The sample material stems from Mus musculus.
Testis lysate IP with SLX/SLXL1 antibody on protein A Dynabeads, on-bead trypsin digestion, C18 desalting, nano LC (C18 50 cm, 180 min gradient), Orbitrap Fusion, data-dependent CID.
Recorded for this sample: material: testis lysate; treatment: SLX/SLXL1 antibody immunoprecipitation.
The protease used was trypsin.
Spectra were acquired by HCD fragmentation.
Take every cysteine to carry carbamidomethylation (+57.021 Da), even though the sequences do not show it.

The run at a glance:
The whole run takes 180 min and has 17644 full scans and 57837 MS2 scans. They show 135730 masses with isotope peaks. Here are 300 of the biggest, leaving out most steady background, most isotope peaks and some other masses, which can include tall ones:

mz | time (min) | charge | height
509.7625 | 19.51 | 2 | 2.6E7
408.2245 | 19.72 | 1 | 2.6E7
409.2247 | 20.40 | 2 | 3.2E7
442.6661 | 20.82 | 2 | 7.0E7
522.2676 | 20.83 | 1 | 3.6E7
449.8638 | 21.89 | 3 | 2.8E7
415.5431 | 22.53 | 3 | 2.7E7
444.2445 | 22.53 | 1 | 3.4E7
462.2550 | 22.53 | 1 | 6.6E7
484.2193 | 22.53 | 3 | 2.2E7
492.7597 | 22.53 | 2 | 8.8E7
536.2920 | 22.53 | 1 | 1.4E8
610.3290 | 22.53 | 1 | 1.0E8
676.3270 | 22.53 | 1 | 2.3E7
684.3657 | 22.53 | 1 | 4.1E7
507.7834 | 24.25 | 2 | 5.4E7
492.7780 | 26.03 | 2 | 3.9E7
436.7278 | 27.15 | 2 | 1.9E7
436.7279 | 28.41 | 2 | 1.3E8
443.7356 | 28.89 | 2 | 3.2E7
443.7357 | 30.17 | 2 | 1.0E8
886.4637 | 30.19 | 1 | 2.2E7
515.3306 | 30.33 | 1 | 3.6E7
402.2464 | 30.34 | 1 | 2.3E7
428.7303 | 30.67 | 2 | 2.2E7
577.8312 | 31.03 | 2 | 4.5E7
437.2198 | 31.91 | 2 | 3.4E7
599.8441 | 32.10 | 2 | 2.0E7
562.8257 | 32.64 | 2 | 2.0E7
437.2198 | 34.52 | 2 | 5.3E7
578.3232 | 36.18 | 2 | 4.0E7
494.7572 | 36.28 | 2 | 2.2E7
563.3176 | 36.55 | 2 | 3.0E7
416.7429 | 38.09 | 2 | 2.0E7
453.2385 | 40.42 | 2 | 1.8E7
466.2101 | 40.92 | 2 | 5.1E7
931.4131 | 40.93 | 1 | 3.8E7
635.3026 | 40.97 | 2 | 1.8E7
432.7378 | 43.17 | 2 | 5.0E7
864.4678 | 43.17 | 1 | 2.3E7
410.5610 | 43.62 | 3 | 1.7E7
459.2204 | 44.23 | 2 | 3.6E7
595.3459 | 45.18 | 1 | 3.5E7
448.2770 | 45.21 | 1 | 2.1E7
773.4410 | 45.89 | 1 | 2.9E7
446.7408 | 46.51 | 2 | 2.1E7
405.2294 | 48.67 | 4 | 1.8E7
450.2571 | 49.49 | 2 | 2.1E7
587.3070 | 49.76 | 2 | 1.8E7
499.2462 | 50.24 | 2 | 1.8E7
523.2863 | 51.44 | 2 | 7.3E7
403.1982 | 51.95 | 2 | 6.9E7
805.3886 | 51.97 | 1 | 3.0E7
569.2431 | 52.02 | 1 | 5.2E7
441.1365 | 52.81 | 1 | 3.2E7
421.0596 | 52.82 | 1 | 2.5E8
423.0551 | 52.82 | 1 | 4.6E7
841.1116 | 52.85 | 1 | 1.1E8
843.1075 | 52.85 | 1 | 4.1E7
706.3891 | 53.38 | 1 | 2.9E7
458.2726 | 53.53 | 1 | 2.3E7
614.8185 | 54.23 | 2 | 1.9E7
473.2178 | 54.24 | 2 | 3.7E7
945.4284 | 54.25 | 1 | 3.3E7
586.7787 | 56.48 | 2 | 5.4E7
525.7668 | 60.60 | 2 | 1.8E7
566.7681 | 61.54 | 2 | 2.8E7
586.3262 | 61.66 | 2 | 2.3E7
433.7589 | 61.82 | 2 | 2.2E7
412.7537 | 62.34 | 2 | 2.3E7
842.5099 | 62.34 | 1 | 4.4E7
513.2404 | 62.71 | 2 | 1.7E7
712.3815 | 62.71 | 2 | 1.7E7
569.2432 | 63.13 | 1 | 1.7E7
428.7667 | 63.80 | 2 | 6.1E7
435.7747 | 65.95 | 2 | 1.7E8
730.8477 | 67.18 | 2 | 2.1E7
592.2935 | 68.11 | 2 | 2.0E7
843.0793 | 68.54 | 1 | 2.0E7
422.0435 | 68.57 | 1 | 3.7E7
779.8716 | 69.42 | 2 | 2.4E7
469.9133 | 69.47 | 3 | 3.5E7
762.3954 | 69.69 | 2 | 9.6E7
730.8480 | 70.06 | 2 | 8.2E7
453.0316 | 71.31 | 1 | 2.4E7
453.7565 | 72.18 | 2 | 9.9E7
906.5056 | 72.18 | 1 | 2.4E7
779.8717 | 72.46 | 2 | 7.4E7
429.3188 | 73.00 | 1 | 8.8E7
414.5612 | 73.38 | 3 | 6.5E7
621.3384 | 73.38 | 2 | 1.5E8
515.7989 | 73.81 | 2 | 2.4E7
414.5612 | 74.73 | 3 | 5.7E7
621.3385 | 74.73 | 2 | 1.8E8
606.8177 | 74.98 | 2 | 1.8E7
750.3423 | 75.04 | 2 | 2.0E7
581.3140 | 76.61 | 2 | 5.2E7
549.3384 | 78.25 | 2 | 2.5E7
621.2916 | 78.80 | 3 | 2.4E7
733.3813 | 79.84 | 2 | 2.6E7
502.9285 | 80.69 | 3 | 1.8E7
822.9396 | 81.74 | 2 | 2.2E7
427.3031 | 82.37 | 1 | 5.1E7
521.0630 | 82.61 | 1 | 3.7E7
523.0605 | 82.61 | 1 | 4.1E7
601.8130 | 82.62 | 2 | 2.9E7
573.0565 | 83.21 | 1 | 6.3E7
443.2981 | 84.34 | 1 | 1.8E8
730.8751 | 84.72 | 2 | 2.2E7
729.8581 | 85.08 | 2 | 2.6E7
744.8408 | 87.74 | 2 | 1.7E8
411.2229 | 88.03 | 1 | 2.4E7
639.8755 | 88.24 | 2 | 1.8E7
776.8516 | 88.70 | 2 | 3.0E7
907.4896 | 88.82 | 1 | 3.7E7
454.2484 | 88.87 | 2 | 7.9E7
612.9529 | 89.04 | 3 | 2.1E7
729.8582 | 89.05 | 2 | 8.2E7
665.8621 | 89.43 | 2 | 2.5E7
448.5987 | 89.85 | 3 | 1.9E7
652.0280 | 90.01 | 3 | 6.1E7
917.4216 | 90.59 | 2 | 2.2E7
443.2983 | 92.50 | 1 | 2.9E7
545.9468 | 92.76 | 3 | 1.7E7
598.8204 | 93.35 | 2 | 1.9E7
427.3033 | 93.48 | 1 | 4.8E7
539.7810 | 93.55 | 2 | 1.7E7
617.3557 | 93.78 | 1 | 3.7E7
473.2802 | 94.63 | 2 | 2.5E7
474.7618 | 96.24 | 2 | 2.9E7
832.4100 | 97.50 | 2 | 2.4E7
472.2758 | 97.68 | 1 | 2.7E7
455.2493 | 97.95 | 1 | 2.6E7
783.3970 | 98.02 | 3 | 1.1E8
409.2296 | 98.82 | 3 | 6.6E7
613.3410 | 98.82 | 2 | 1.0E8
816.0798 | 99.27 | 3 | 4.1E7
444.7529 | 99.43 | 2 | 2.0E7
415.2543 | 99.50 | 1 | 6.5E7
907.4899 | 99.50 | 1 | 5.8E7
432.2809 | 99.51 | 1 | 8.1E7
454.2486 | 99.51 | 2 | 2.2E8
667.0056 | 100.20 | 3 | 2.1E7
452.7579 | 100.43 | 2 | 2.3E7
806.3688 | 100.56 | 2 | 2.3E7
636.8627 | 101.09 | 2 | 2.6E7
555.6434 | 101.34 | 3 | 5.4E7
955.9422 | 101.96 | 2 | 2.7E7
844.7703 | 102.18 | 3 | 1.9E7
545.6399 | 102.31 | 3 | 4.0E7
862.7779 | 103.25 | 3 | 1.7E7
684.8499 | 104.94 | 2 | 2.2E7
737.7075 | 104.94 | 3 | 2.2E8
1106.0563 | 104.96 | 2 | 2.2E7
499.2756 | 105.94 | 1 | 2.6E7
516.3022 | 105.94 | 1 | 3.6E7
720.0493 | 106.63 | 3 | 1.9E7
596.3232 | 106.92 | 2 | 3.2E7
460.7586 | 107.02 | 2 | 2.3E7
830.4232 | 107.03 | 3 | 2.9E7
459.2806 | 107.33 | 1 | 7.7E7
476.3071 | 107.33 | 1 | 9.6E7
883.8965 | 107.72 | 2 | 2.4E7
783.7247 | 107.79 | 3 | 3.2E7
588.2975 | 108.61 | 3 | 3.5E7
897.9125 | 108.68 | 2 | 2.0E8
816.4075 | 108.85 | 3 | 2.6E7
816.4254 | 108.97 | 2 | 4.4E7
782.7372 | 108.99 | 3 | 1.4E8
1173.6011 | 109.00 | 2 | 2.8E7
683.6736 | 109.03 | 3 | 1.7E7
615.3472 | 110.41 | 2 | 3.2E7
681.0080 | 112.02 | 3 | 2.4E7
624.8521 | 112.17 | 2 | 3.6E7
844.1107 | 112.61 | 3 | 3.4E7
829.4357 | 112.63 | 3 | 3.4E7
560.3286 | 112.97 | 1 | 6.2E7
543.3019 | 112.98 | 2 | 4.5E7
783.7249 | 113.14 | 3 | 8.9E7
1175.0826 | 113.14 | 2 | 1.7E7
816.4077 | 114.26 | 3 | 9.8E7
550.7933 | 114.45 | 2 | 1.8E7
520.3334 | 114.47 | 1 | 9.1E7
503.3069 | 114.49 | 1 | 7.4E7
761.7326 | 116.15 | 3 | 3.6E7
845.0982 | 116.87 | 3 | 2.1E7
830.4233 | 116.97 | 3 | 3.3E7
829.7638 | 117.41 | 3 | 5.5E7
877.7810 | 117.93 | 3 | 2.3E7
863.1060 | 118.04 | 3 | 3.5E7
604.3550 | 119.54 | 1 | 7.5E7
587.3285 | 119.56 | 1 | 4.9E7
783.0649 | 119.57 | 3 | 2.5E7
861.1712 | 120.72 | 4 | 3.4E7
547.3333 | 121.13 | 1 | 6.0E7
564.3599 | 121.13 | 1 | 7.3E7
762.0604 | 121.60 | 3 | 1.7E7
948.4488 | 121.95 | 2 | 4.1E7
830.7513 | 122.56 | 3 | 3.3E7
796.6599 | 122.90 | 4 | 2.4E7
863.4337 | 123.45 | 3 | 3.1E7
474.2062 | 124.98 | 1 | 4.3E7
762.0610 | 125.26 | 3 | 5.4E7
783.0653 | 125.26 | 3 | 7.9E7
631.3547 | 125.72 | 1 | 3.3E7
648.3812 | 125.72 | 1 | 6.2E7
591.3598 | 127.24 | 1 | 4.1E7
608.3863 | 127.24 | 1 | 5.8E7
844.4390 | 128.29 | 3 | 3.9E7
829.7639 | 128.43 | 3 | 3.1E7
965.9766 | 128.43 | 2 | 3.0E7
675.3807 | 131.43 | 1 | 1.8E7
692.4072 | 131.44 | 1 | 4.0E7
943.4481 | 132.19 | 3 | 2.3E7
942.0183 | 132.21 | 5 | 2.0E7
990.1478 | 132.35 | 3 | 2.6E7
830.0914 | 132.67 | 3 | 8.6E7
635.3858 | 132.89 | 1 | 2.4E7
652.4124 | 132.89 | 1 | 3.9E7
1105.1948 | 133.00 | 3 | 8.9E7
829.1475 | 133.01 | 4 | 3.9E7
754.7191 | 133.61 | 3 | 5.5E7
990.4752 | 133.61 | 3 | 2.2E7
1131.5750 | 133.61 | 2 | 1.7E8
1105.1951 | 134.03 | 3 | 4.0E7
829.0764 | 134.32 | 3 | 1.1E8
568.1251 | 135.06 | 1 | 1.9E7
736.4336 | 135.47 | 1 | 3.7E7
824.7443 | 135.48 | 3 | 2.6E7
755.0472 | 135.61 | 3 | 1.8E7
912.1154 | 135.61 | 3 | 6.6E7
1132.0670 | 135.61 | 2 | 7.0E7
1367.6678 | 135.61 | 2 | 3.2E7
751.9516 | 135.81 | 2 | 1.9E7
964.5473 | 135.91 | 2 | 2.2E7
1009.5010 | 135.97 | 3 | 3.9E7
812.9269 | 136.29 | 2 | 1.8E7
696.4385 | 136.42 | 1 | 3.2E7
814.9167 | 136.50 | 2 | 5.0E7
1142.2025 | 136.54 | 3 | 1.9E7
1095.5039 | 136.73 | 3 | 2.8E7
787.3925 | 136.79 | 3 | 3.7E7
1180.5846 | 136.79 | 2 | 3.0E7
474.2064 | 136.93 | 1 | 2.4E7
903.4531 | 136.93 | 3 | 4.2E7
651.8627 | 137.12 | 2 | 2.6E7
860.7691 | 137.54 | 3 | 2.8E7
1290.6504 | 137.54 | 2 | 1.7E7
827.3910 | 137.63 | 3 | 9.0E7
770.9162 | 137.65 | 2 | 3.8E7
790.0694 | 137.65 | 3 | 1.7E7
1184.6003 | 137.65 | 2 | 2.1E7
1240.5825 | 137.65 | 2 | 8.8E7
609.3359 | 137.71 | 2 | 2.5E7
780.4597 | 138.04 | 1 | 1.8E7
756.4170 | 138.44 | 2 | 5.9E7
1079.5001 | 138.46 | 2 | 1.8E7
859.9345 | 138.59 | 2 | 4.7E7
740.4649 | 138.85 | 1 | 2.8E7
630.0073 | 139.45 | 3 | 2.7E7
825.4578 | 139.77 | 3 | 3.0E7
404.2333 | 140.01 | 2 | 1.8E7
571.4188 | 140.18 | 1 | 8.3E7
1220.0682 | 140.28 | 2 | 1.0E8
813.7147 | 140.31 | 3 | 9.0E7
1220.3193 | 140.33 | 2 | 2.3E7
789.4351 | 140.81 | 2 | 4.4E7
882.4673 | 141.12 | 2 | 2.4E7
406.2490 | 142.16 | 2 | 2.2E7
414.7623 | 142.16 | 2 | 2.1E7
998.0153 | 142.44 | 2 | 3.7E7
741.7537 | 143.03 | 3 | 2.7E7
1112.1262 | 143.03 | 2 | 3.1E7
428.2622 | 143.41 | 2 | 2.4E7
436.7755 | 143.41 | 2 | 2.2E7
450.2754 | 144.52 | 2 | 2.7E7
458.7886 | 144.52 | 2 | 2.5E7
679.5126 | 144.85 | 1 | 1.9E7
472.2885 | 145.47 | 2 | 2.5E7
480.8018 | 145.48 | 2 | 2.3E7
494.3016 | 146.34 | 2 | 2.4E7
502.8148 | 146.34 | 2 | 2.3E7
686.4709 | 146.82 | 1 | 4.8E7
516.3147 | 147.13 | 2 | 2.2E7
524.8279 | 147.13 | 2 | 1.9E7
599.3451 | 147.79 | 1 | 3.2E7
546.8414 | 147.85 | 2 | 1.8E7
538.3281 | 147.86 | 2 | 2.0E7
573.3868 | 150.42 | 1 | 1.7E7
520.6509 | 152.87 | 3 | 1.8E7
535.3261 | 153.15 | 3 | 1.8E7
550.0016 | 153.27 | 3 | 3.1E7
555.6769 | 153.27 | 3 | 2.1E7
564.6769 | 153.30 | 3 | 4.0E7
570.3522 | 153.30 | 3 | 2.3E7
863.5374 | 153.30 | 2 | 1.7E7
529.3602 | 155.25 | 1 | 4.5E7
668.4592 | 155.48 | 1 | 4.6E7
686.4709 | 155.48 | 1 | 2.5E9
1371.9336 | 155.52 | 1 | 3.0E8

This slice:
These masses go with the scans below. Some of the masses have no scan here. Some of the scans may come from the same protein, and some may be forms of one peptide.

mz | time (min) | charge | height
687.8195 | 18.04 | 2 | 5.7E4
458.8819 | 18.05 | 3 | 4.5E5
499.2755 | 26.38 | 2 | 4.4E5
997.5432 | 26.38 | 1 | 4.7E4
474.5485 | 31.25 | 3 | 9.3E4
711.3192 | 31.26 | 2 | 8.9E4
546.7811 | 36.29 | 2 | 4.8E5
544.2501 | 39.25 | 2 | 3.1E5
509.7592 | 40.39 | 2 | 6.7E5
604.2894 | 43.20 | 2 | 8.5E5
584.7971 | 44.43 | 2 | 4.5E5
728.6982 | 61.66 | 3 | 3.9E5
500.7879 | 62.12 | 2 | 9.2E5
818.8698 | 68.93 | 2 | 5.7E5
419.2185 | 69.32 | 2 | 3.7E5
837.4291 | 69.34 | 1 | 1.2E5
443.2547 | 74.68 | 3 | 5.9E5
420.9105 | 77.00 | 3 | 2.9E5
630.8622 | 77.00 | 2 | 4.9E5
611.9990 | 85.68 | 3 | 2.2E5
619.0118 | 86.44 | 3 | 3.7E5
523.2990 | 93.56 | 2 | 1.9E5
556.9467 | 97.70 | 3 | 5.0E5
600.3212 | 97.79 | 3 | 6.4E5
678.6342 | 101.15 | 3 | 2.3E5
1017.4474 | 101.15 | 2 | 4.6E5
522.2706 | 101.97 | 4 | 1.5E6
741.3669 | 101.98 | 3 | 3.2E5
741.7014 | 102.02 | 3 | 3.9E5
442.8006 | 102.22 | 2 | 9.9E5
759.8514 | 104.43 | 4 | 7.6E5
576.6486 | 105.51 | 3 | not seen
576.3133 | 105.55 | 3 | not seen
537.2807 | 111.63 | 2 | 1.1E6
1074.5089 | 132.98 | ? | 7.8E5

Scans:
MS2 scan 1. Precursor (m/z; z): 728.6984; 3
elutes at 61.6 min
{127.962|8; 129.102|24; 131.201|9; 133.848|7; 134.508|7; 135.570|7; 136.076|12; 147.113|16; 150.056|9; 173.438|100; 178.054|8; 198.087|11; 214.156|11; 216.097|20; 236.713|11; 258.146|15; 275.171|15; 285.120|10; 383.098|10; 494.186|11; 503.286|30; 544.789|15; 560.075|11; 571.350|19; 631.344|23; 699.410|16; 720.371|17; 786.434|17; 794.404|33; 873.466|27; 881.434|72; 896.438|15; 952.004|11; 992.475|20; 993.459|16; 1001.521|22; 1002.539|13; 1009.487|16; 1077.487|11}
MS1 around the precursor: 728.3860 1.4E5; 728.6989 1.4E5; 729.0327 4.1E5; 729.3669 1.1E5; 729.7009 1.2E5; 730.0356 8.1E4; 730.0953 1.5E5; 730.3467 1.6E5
Proposed peptides:
#1 KLSLEQSSQSSQSYQDIQK	very high
Protein: Coiled-coil domain containing 185 (Ccdc185, Q3V118)
Fragment annotation: 147.113 y1; 275.171 y2; 503.286 y4; 631.344 y5; 794.404 y6; 881.434 y7; 1009.487 y8; 571.350 b5; 699.410 b6; 786.434 b7; 873.466 b8; 1001.521 b9; 544.789 b10 2+; 129.102 y1-H2O; 258.146 y2-NH3; 992.475 y8-NH3; 198.087 internal-QS-H2O; 216.097 internal-QS; 494.186 internal-SYQD; 136.076 immonium Y

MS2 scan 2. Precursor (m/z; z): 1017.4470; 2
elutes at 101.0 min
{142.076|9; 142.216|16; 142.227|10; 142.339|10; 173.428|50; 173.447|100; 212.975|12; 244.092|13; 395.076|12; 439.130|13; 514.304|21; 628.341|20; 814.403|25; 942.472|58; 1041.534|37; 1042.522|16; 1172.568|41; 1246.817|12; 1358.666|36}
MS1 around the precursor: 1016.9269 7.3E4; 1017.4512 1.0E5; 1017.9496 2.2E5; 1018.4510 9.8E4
Proposed peptides:
#1 SENESEWMVQADNPEIR	high
Protein: Coiled-coil domain containing 185 (Ccdc185, Q3V118)
Fragment annotation: 514.304 y4; 628.341 y5; 814.403 y7; 942.472 y8; 1041.534 y9; 1172.568 y10; 1358.666 y11; 244.092 internal-EN

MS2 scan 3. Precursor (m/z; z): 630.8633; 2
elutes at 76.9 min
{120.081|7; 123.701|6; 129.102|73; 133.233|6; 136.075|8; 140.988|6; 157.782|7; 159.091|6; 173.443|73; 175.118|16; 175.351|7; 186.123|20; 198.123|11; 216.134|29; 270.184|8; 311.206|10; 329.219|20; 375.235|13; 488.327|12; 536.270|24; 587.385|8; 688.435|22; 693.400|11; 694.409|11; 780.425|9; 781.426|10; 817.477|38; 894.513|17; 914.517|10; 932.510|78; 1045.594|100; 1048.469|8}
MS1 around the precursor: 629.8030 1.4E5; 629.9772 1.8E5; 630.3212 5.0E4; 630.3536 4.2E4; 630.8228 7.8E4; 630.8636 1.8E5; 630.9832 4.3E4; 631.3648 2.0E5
Proposed peptides:
#1 SKLDETVISLR	very high
Protein: Coiled-coil domain containing 185 (Ccdc185, Q3V118)
Fragment annotation: 175.118 y1; 375.235 y3; 488.327 y4; 587.385 y5; 688.435 y6; 817.477 y7; 932.510 y8; 1045.594 y9; 216.134 b2; 329.219 b3; 198.123 b2-H2O; 311.206 b3-H2O

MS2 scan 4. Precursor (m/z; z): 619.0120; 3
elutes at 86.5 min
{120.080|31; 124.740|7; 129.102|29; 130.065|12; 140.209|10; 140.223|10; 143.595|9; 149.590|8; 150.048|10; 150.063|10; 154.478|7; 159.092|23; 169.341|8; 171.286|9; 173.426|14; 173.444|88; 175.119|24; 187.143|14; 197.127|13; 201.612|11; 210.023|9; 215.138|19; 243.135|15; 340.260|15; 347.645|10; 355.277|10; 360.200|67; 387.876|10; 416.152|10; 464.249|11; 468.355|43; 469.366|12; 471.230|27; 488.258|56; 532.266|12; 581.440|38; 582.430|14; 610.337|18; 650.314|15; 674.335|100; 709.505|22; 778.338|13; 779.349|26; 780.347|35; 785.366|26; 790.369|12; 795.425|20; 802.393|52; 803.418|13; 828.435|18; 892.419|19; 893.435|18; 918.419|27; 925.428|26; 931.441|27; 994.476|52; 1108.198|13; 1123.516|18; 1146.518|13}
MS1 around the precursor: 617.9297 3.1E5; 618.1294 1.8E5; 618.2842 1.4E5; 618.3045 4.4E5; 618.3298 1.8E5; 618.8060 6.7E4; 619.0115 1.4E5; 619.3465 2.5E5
Proposed peptides:
#1 KLLLLQSQEQWQGQR	very high
Protein: Coiled-coil domain containing 185 (Ccdc185, Q3V118)
Fragment annotation: 175.119 y1; 360.200 y3; 488.258 y4; 674.335 y5; 802.393 y6; 931.441 y7; 1146.518 y9; 355.277 b3; 468.355 b4; 581.440 b5; 709.505 b6; 471.230 y4-NH3; 785.366 y6-NH3; 340.260 internal-LLL; 159.092 immonium W

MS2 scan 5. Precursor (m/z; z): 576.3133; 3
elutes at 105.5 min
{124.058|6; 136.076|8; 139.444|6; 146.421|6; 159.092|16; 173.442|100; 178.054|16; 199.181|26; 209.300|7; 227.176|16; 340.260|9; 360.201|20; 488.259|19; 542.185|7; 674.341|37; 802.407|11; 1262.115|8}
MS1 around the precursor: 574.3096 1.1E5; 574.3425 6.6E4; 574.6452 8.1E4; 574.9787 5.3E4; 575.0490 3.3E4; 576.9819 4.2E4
Compared with scan 4, this peptide measures about 128.10 Da lighter. Shared peaks include that scan's y3, y4, y5 and y6. Moved by the same mass: that scan's b3 to 227.176 (b2 here), b4 to 340.260 (b3 here).
Proposed peptides:
#1 LLLLQSQEQWQGQR	high
Protein: Coiled-coil domain containing 185 (Ccdc185, Q3V118)
Fragment annotation: 360.201 y3; 488.259 y4; 674.341 y5; 802.407 y6; 227.176 b2; 340.260 b3; 199.181 a2; 159.092 immonium W

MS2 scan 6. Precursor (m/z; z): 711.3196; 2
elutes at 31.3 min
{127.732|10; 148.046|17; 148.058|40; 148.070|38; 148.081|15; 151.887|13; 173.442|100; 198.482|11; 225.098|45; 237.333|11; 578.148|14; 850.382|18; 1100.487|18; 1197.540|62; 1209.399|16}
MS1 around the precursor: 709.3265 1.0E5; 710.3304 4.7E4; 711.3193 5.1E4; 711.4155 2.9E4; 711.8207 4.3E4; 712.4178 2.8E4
Proposed peptides:
#1 SHPSYSSTSPSER	high
Protein: Glutamine synthetase (Glul, A0ABJ3FL53)
Fragment annotation: 850.382 y8; 1100.487 y10; 1197.540 y11; 225.098 b2

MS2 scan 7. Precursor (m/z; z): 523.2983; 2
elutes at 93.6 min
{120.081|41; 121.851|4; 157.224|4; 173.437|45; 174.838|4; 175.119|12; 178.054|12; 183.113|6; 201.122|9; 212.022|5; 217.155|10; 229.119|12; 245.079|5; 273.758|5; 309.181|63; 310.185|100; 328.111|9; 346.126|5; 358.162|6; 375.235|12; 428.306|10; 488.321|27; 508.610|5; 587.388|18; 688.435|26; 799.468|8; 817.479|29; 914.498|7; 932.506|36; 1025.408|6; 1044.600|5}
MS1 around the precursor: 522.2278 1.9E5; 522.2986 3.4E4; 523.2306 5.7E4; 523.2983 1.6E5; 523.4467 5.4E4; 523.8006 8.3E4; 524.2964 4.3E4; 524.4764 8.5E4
Relative to scan 3, this peptide measures about 215.13 Da lighter. Recurring here: that scan's y1, y3, y4, y5, y6, y7 and y8.
Proposed peptides:
#1 LDETVISLR	very high
Protein: Coiled-coil domain containing 185 (Ccdc185, Q3V118)
Fragment annotation: 175.119 y1; 375.235 y3; 488.321 y4; 587.388 y5; 688.435 y6; 817.479 y7; 932.506 y8; 229.119 b2; 358.162 b3; 799.468 y7-H2O; 914.498 y8-H2O; 201.122 a2; 346.126 internal-DET

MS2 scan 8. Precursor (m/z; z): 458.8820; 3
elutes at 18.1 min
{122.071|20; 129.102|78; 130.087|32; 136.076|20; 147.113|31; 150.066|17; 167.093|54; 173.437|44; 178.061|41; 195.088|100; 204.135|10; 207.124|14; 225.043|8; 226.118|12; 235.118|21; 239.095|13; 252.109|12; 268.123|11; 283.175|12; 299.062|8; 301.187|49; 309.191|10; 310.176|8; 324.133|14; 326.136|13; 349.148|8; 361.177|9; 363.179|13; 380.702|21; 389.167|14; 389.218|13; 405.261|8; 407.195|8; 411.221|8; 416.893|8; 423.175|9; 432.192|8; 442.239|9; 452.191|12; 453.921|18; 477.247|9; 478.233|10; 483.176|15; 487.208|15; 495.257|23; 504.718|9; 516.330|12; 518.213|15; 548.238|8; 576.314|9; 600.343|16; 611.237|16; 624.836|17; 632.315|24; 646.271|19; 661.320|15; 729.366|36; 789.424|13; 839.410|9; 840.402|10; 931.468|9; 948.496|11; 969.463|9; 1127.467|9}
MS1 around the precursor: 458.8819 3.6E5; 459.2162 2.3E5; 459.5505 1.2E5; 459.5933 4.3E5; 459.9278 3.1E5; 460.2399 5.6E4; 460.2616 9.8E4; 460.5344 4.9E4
Proposed peptides:
#1 GHGHEQPHQGYK	very high
Protein: Coiled-coil domain containing 185 (Ccdc185, Q3V118)
Fragment annotation: 147.113 y1; 310.176 y2; 495.257 y4; 632.315 y5; 729.366 y6; 195.088 b2; 252.109 b3; 389.167 b4; 518.213 b5; 646.271 b6; 504.718 b9 2+; 129.102 y1-H2O; 130.087 y1-NH3; 477.247 y4-H2O; 478.233 y4-NH3; 840.402 y7-NH3; 167.093 a2; 349.148 internal-QGY; 363.179 internal-QPH; 452.191 internal-GHEQ; 136.076 immonium Y

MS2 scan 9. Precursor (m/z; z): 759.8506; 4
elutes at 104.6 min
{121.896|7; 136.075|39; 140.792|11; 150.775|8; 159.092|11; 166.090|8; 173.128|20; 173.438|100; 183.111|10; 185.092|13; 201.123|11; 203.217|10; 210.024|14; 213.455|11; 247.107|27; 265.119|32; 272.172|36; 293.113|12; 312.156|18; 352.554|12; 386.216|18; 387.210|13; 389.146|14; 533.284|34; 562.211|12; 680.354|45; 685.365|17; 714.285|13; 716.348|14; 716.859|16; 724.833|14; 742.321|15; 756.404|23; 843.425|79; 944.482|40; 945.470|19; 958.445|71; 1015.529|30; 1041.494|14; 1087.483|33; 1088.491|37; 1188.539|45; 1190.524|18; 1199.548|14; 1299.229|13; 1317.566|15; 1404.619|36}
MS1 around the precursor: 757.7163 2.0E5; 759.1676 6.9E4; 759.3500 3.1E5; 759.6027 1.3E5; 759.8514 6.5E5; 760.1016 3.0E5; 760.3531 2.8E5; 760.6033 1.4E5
Proposed peptides:
#1 EYNPSAFDSHWLGTPSTMATSASSHLNK	high
Protein: Glutamine synthetase (Glul, A0ABJ3FL53)
Fragment annotation: 685.365 y6; 756.404 y7; 843.425 y8; 944.482 y9; 1015.529 y10; 716.348 y14 2+; 293.113 b2; 389.146 b3-H2O; 1088.491 b20-H2O 2+; 265.119 a2; 136.075 immonium Y; 159.092 immonium W
Likely co-fragmented peptide: ISETEDYFFNPR (2+), giving 201.123 b2; 272.172 y2; 386.216 y3; 533.284 y4; 680.354 y5; 958.445 y7; 1087.483 y8; 1188.539 y9; 1404.619 y11

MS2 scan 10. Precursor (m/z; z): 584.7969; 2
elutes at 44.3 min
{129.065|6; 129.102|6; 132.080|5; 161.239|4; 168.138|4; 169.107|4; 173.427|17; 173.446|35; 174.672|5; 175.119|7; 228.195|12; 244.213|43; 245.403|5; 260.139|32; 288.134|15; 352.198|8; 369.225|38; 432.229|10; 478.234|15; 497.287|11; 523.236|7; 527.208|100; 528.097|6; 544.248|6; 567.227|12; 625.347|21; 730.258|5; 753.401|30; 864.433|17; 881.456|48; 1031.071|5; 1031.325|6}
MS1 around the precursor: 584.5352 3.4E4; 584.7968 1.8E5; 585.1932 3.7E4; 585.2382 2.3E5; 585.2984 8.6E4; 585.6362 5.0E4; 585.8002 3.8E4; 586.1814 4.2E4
Proposed peptides:
#1 TWQQQQPPR	very high
Protein: Coiled-coil domain containing 185 (Ccdc185, Q3V118)
Fragment annotation: 175.119 y1; 369.225 y3; 497.287 y4; 625.347 y5; 753.401 y6; 881.456 y7; 288.134 b2; 544.248 b4; 352.198 y3-NH3; 864.433 y7-NH3; 260.139 a2

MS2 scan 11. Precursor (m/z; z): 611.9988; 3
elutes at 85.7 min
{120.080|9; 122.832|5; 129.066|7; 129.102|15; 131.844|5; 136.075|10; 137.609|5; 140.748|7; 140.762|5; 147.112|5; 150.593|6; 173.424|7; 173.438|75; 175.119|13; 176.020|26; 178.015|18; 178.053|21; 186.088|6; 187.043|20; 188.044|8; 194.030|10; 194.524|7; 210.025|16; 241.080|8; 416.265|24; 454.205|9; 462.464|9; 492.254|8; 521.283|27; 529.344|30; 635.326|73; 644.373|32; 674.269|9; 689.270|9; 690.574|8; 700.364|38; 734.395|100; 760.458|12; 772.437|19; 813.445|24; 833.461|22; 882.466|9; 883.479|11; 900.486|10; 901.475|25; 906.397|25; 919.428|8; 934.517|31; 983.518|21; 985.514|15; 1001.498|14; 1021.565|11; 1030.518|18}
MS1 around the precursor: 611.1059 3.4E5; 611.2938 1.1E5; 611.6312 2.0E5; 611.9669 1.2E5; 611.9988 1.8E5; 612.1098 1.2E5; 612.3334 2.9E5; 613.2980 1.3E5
Proposed peptides:
#1 KLQESNLSTVVNFQAR	very high
Protein: Coiled-coil domain containing 185 (Ccdc185, Q3V118)
Fragment annotation: 175.119 y1; 521.283 y4; 635.326 y5; 734.395 y6; 833.461 y7; 934.517 y8; 700.364 b6; 813.445 b7; 900.486 b8; 882.466 b8-H2O; 983.518 b9-H2O; 120.080 immonium F

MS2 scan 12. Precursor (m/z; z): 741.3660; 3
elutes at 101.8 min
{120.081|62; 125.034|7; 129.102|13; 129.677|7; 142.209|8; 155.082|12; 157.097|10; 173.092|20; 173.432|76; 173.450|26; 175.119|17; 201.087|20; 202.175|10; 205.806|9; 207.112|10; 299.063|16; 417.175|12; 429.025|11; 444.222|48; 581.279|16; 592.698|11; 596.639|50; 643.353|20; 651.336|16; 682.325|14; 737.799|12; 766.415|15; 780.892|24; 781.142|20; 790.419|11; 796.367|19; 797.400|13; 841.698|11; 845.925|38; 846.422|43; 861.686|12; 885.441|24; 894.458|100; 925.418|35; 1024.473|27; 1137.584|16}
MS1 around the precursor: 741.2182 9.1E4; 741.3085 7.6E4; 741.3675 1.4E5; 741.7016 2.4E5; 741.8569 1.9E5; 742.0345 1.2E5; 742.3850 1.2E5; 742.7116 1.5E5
Proposed peptides:
#1 EAFSPPNAGTLLVENTHPGDR	very high
Protein: Coiled-coil domain containing 185 (Ccdc185, Q3V118)
Fragment annotation: 175.119 y1; 444.222 y4; 581.279 y5; 682.325 y6; 796.367 y7; 925.418 y8; 1024.473 y9; 1137.584 y10; 797.400 y15 2+; 845.925 y16 2+; 894.458 y17 2+; 201.087 b2; 885.441 y17-H2O 2+; 417.175 b4-H2O; 173.092 a2; 155.082 internal-PG; 120.081 immonium F; 846.422 y16 2+ M+1

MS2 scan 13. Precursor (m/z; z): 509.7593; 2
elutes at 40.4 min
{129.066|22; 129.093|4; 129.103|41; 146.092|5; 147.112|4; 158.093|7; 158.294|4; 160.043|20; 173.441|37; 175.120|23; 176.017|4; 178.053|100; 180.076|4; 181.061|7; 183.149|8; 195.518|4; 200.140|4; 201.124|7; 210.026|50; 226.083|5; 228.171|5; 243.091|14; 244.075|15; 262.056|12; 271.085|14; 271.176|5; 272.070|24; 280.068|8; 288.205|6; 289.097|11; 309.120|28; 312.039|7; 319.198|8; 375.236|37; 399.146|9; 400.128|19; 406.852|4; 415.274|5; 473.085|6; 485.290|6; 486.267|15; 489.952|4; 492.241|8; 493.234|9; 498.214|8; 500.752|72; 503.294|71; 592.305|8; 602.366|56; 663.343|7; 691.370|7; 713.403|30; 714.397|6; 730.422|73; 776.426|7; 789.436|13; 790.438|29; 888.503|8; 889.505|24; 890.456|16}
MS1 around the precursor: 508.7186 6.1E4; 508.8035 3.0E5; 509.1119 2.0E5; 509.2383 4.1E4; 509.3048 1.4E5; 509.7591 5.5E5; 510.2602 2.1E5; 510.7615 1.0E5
Proposed peptides:
#1 QCQVQSLR	very high
Protein: Coiled-coil domain containing 185 (Ccdc185, Q3V118)
Fragment annotation: 175.120 y1; 288.205 y2; 375.236 y3; 503.294 y4; 602.366 y5; 730.422 y6; 890.456 y7; 289.097 b2; 158.093 y1-NH3; 271.176 y2-NH3; 485.290 y4-H2O; 486.267 y4-NH3; 713.403 y6-NH3; 271.085 b2-H2O; 272.070 b2-NH3; 399.146 b3-H2O; 400.128 b3-NH3; 498.214 b4-H2O; 500.752 precursor-H2O 2+; 201.124 internal-SL

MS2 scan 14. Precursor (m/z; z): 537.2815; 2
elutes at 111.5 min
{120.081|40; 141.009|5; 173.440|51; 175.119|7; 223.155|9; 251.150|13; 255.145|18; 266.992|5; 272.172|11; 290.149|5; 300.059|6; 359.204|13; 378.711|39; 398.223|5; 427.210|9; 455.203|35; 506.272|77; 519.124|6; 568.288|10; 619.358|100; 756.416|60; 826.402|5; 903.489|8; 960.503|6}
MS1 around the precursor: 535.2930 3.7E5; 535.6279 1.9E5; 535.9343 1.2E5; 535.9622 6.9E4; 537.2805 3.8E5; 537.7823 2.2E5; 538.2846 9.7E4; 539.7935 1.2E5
Proposed peptides:
#1 (+42.01)-AGFHLFSPR	very high
Protein: Coiled-coil domain containing 185 (Ccdc185, Q3V118)
Fragment annotation: 175.119 y1; 272.172 y2; 359.204 y3; 506.272 y4; 619.358 y5; 756.416 y6; 378.711 y6 2+; 903.489 y7; 960.503 y8; 455.203 b4; 568.288 b5; 255.145 y2-NH3; 290.149 a3; 427.210 a4; 223.155 internal-HL-CO; 251.150 internal-HL; 120.081 immonium F

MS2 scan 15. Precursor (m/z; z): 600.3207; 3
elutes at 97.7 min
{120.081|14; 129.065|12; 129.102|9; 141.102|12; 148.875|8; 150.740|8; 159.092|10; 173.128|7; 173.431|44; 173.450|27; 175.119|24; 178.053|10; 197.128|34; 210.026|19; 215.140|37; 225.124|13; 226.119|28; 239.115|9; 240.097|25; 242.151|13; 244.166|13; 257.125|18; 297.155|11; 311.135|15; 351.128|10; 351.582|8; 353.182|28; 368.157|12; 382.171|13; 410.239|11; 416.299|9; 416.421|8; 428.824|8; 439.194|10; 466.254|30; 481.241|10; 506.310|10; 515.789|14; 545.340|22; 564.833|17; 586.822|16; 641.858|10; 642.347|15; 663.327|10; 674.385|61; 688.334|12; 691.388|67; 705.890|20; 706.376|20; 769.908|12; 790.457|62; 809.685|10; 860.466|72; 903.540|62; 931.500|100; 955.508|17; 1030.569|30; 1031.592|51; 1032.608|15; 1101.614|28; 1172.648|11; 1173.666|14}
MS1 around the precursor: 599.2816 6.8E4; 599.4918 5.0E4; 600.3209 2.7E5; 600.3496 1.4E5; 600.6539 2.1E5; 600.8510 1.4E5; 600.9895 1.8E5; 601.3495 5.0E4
Proposed peptides:
#1 ELQQQAAVAWEELKR	very high
Protein: Coiled-coil domain containing 185 (Ccdc185, Q3V118)
Fragment annotation: 175.119 y1; 416.299 y3; 545.340 y4; 674.385 y5; 860.466 y6; 931.500 y7; 466.254 y7 2+; 1030.569 y8; 515.789 y8 2+; 1101.614 y9; 1172.648 y10; 586.822 y10 2+; 641.858 y11-H2O 2+; 642.347 y11-NH3 2+; 705.890 y12-H2O 2+; 706.376 y12-NH3 2+; 769.908 y13-H2O 2+; 225.124 b2-H2O; 353.182 b3-H2O; 481.241 b4-H2O; 215.140 a2; 242.151 internal-LQ; 257.125 internal-QQ; 159.092 immonium W

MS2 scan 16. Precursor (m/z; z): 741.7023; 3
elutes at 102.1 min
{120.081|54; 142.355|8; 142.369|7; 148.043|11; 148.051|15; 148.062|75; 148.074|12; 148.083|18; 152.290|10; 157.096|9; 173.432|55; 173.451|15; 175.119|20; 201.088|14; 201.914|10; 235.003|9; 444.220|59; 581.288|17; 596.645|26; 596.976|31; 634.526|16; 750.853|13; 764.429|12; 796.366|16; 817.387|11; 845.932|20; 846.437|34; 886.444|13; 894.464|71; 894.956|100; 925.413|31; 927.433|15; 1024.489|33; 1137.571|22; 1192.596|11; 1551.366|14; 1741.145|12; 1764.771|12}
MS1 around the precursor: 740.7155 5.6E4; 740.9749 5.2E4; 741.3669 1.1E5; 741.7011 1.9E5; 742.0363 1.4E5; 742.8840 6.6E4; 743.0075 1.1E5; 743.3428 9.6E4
Proposed peptides:
#1 EAFSPPNAGTLLVENTHPGDR with an M+1 precursor	very high
Protein: Coiled-coil domain containing 185 (Ccdc185, Q3V118)
Fragment annotation: 175.119 y1; 444.220 y4; 581.288 y5; 796.366 y7; 925.413 y8; 1024.489 y9; 1137.571 y10; 845.932 y16 2+; 894.464 y17 2+; 201.088 b2; 120.081 immonium F; 846.437 y16 2+ M+1

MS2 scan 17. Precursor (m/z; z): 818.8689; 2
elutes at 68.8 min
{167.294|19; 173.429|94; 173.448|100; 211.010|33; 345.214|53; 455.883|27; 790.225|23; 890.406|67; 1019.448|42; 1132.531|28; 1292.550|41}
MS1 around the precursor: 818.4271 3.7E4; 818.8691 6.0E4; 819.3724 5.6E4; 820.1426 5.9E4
Proposed peptides:
#1 SGSLCLEGACGEAPTK	high
Protein: Coiled-coil domain containing 185 (Ccdc185, Q3V118)
Fragment annotation: 345.214 y3; 890.406 y9; 1019.448 y10; 1132.531 y11

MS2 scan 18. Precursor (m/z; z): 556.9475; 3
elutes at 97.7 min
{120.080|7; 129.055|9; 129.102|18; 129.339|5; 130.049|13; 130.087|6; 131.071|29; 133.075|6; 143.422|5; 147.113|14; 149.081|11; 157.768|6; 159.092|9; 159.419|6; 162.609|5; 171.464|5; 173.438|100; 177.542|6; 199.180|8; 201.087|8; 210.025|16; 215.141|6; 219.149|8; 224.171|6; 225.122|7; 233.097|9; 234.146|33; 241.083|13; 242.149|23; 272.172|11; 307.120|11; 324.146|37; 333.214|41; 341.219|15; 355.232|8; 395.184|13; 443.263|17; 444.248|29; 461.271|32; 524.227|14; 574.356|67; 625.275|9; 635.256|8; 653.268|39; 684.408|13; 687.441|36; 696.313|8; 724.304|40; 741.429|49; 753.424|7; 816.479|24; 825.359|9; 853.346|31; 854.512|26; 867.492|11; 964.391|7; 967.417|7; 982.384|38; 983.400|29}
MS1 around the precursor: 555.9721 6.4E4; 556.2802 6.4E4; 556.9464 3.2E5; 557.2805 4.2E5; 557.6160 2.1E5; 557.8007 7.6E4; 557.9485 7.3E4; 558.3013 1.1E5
Proposed peptides:
#1 WHAEEAEELLQVSK	very high
Protein: Coiled-coil domain containing 185 (Ccdc185, Q3V118)
Fragment annotation: 147.113 y1; 234.146 y2; 333.214 y3; 461.271 y4; 574.356 y5; 687.441 y6; 816.479 y7; 324.146 b2; 395.184 b3; 524.227 b4; 653.268 b5; 724.304 b6; 853.346 b7; 982.384 b8; 129.102 y1-H2O; 130.087 y1-NH3; 443.263 y4-H2O; 444.248 y4-NH3; 635.256 b5-H2O; 964.391 b8-H2O; 625.275 a5; 696.313 a6; 201.087 internal-AE; 242.149 internal-LQ; 341.219 internal-LQV; 355.232 internal-LLQ; 159.092 immonium W

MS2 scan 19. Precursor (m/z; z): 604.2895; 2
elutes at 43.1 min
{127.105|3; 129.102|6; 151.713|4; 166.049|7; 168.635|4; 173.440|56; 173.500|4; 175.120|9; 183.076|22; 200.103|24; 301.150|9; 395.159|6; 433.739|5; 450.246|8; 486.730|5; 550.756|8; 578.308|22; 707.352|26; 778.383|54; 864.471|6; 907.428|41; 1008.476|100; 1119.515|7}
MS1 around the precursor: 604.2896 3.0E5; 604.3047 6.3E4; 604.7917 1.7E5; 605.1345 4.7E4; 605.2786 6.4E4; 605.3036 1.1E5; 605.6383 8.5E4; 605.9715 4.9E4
Proposed peptides:
#1 AQTEAEQFQR	very high
Protein: Coiled-coil domain containing 185 (Ccdc185, Q3V118)
Fragment annotation: 175.120 y1; 450.246 y3; 578.308 y4; 707.352 y5; 778.383 y6; 907.428 y7; 1008.476 y8; 200.103 b2; 301.150 b3; 1119.515 y9-NH3; 183.076 b2-NH3

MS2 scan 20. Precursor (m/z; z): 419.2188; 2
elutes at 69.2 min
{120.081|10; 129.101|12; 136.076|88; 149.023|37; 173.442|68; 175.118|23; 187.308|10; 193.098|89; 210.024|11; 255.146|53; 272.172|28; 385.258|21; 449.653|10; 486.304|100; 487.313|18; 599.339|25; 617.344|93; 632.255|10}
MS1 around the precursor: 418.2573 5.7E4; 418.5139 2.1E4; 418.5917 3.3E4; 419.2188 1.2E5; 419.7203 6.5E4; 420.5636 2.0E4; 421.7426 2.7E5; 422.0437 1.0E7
Proposed peptides:
#1 GYMTLPR	very high
Protein: Coiled-coil domain containing 185 (Ccdc185, Q3V118)
Fragment annotation: 175.118 y1; 272.172 y2; 385.258 y3; 486.304 y4; 617.344 y5; 255.146 y2-NH3; 599.339 y5-H2O; 193.098 a2; 136.076 immonium Y

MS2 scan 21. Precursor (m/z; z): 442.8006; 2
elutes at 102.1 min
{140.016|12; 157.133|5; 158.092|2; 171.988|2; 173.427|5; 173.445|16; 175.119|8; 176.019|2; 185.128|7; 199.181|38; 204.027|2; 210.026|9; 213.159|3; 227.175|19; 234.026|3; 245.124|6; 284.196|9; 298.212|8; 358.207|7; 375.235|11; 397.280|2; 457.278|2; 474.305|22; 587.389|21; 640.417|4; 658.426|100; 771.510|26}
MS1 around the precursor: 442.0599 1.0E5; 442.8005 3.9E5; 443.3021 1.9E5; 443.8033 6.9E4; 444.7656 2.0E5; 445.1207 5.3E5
Proposed peptides:
#1 ILALVLSR	very high
Protein: Coiled-coil domain containing 185 (Ccdc185, Q3V118)
Fragment annotation: 175.119 y1; 375.235 y3; 474.305 y4; 587.389 y5; 658.426 y6; 771.510 y7; 227.175 b2; 298.212 b3; 158.092 y1-NH3; 245.124 y2-NH3; 358.207 y3-NH3; 457.278 y4-NH3; 640.417 y6-H2O; 199.181 a2; 157.133 internal-LA-CO; 185.128 internal-LA; 213.159 internal-LV; 284.196 internal-ALV; 397.280 internal-LALV

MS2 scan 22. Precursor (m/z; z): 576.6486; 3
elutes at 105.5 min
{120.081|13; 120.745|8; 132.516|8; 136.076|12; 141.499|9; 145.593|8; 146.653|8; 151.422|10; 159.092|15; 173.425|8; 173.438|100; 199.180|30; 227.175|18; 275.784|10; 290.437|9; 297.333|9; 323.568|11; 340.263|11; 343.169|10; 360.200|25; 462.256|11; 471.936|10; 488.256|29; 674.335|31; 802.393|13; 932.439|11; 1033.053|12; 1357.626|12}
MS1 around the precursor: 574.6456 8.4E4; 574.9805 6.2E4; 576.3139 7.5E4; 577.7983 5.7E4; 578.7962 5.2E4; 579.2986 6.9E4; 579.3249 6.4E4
Proposed peptides:
#1 LLLLQSQEQWQGQR with an M+1 precursor	high
Protein: Coiled-coil domain containing 185 (Ccdc185, Q3V118)
Fragment annotation: 360.200 y3; 488.256 y4; 674.335 y5; 802.393 y6; 227.175 b2; 340.263 b3; 343.169 y3-NH3; 199.180 a2; 159.092 immonium W

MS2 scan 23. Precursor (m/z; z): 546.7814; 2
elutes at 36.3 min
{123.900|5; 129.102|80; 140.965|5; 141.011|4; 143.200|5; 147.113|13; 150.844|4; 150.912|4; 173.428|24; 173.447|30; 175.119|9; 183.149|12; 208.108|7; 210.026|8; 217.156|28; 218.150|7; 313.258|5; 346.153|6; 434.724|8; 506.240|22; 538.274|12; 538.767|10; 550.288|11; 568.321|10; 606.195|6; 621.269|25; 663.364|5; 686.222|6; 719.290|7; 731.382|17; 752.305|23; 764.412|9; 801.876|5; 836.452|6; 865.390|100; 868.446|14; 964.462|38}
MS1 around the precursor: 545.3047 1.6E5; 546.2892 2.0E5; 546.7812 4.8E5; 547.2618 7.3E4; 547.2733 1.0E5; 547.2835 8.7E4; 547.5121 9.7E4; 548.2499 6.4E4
Proposed peptides:
#1 KVLMDCQAK	very high
Protein: Coiled-coil domain containing 185 (Ccdc185, Q3V118)
Fragment annotation: 147.113 y1; 218.150 y2; 506.240 y4; 621.269 y5; 752.305 y6; 865.390 y7; 964.462 y8; 129.102 y1-H2O; 313.258 a3

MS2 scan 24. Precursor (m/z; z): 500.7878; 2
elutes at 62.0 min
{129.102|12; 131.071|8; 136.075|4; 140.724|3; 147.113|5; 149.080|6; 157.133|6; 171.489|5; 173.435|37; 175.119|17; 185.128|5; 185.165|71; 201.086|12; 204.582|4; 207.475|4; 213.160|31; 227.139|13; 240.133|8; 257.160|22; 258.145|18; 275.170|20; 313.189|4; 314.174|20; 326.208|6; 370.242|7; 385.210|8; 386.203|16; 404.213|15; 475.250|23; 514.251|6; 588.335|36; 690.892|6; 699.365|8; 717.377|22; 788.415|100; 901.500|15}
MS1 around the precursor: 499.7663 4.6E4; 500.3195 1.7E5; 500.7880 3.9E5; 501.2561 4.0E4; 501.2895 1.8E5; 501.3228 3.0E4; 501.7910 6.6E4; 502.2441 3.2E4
Proposed peptides:
#1 VLAELAEQK	very high
Protein: Coiled-coil domain containing 185 (Ccdc185, Q3V118)
Fragment annotation: 147.113 y1; 275.170 y2; 404.213 y3; 475.250 y4; 588.335 y5; 717.377 y6; 788.415 y7; 901.500 y8; 213.160 b2; 129.102 y1-H2O; 257.160 y2-H2O; 258.145 y2-NH3; 386.203 y3-H2O; 699.365 y6-H2O; 185.165 a2; 157.133 internal-LA-CO; 185.128 internal-LA; 201.086 internal-AE; 385.210 internal-AELA

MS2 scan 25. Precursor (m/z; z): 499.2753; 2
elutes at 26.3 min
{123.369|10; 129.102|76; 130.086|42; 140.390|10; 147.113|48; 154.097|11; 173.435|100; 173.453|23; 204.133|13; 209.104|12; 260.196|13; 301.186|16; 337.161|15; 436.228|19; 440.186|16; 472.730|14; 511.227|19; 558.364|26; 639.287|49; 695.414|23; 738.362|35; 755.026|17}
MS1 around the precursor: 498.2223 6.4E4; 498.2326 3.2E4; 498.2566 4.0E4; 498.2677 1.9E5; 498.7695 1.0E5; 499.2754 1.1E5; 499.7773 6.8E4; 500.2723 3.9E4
Proposed peptides:
#1 SSQHAQVLK	very high
Protein: Coiled-coil domain containing 185 (Ccdc185, Q3V118)
Fragment annotation: 147.113 y1; 260.196 y2; 558.364 y5; 695.414 y6; 440.186 b4; 511.227 b5; 639.287 b6; 738.362 b7; 129.102 y1-H2O; 130.086 y1-NH3; 209.104 internal-HA; 337.161 internal-QHA; 436.228 internal-HAQV

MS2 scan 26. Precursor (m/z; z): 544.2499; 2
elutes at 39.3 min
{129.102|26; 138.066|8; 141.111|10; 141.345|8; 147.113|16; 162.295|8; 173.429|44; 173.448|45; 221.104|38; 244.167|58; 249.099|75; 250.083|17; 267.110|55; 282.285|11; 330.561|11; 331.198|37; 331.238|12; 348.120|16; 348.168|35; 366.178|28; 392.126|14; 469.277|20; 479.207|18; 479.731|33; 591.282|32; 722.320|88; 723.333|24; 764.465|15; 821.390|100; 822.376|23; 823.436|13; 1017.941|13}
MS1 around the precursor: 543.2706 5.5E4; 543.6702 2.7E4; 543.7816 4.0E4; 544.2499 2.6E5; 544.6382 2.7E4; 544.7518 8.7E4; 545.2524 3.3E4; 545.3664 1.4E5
Proposed peptides:
#1 EHVMMESPK	very high
Protein: Coiled-coil domain containing 185 (Ccdc185, Q3V118)
Fragment annotation: 147.113 y1; 244.167 y2; 331.198 y3; 591.282 y5; 722.320 y6; 821.390 y7; 479.731 y8 2+; 267.110 b2; 366.178 b3; 129.102 y1-H2O; 249.099 b2-H2O; 348.168 b3-H2O; 479.207 b4-H2O; 348.120 internal-MES

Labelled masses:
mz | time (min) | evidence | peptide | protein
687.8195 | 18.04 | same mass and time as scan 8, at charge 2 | GHGHEQPHQGYK | Ccdc185
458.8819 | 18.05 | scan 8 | GHGHEQPHQGYK | Ccdc185
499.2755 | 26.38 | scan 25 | SSQHAQVLK | Ccdc185
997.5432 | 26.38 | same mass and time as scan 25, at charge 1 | SSQHAQVLK | Ccdc185
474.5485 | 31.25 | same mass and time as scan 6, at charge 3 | SHPSYSSTSPSER | Glul
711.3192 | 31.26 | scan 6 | SHPSYSSTSPSER | Glul
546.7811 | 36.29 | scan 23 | KVLMDCQAK | Ccdc185
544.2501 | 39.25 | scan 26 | EHVMMESPK | Ccdc185
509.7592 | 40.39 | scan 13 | QCQVQSLR | Ccdc185
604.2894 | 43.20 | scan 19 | AQTEAEQFQR | Ccdc185
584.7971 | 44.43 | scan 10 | TWQQQQPPR | Ccdc185
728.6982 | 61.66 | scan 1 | KLSLEQSSQSSQSYQDIQK | Ccdc185
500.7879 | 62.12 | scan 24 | VLAELAEQK | Ccdc185
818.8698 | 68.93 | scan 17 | SGSLCLEGACGEAPTK | Ccdc185
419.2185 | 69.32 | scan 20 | GYMTLPR | Ccdc185
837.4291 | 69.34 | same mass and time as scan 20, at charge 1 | GYMTLPR | Ccdc185
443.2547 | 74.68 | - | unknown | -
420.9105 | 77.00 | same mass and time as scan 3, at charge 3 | SKLDETVISLR | Ccdc185
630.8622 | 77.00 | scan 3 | SKLDETVISLR | Ccdc185
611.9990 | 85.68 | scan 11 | KLQESNLSTVVNFQAR | Ccdc185
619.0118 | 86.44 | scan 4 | KLLLLQSQEQWQGQR | Ccdc185
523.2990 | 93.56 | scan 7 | LDETVISLR | Ccdc185
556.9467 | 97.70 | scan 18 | WHAEEAEELLQVSK | Ccdc185
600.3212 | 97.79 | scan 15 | ELQQQAAVAWEELKR | Ccdc185
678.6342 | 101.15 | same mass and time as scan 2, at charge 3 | SENESEWMVQADNPEIR | Ccdc185
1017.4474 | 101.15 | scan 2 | SENESEWMVQADNPEIR | Ccdc185
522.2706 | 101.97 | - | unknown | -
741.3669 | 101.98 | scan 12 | EAFSPPNAGTLLVENTHPGDR | Ccdc185
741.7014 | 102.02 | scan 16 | EAFSPPNAGTLLVENTHPGDR with an M+1 precursor | Ccdc185
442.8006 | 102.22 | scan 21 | ILALVLSR | Ccdc185
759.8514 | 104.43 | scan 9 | EYNPSAFDSHWLGTPSTMATSASSHLNK | Glul
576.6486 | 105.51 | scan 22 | LLLLQSQEQWQGQR with an M+1 precursor | Ccdc185
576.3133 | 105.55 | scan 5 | LLLLQSQEQWQGQR | Ccdc185
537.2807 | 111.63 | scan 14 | (+42.01)-AGFHLFSPR | Ccdc185
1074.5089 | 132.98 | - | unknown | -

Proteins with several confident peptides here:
- Scans 1, 2, 3, 4, 5, 7, 8, 10, 11, 12, 13, 14, 15, 16, 17, 18, 19, 20, 21, 22, 23, 24, 25 and 26: 22 peptides of Coiled-coil domain containing 185 (Ccdc185, Q3V118). These scans cover residues 2-10, 69-75, 96-111, 115-123, 144-164, 224-243, 247-254, 263-277, 291-305, 313-324, 340-356, 373-380, 409-442, 449-467, 482-491, 494-507 and 509-517 of its 621 residues.
- Scans 6 and 9: 2 peptides of Glutamine synthetase (Glul, A0ABJ3FL53). These scans cover residues 63-75 and 113-140 of its 502 residues.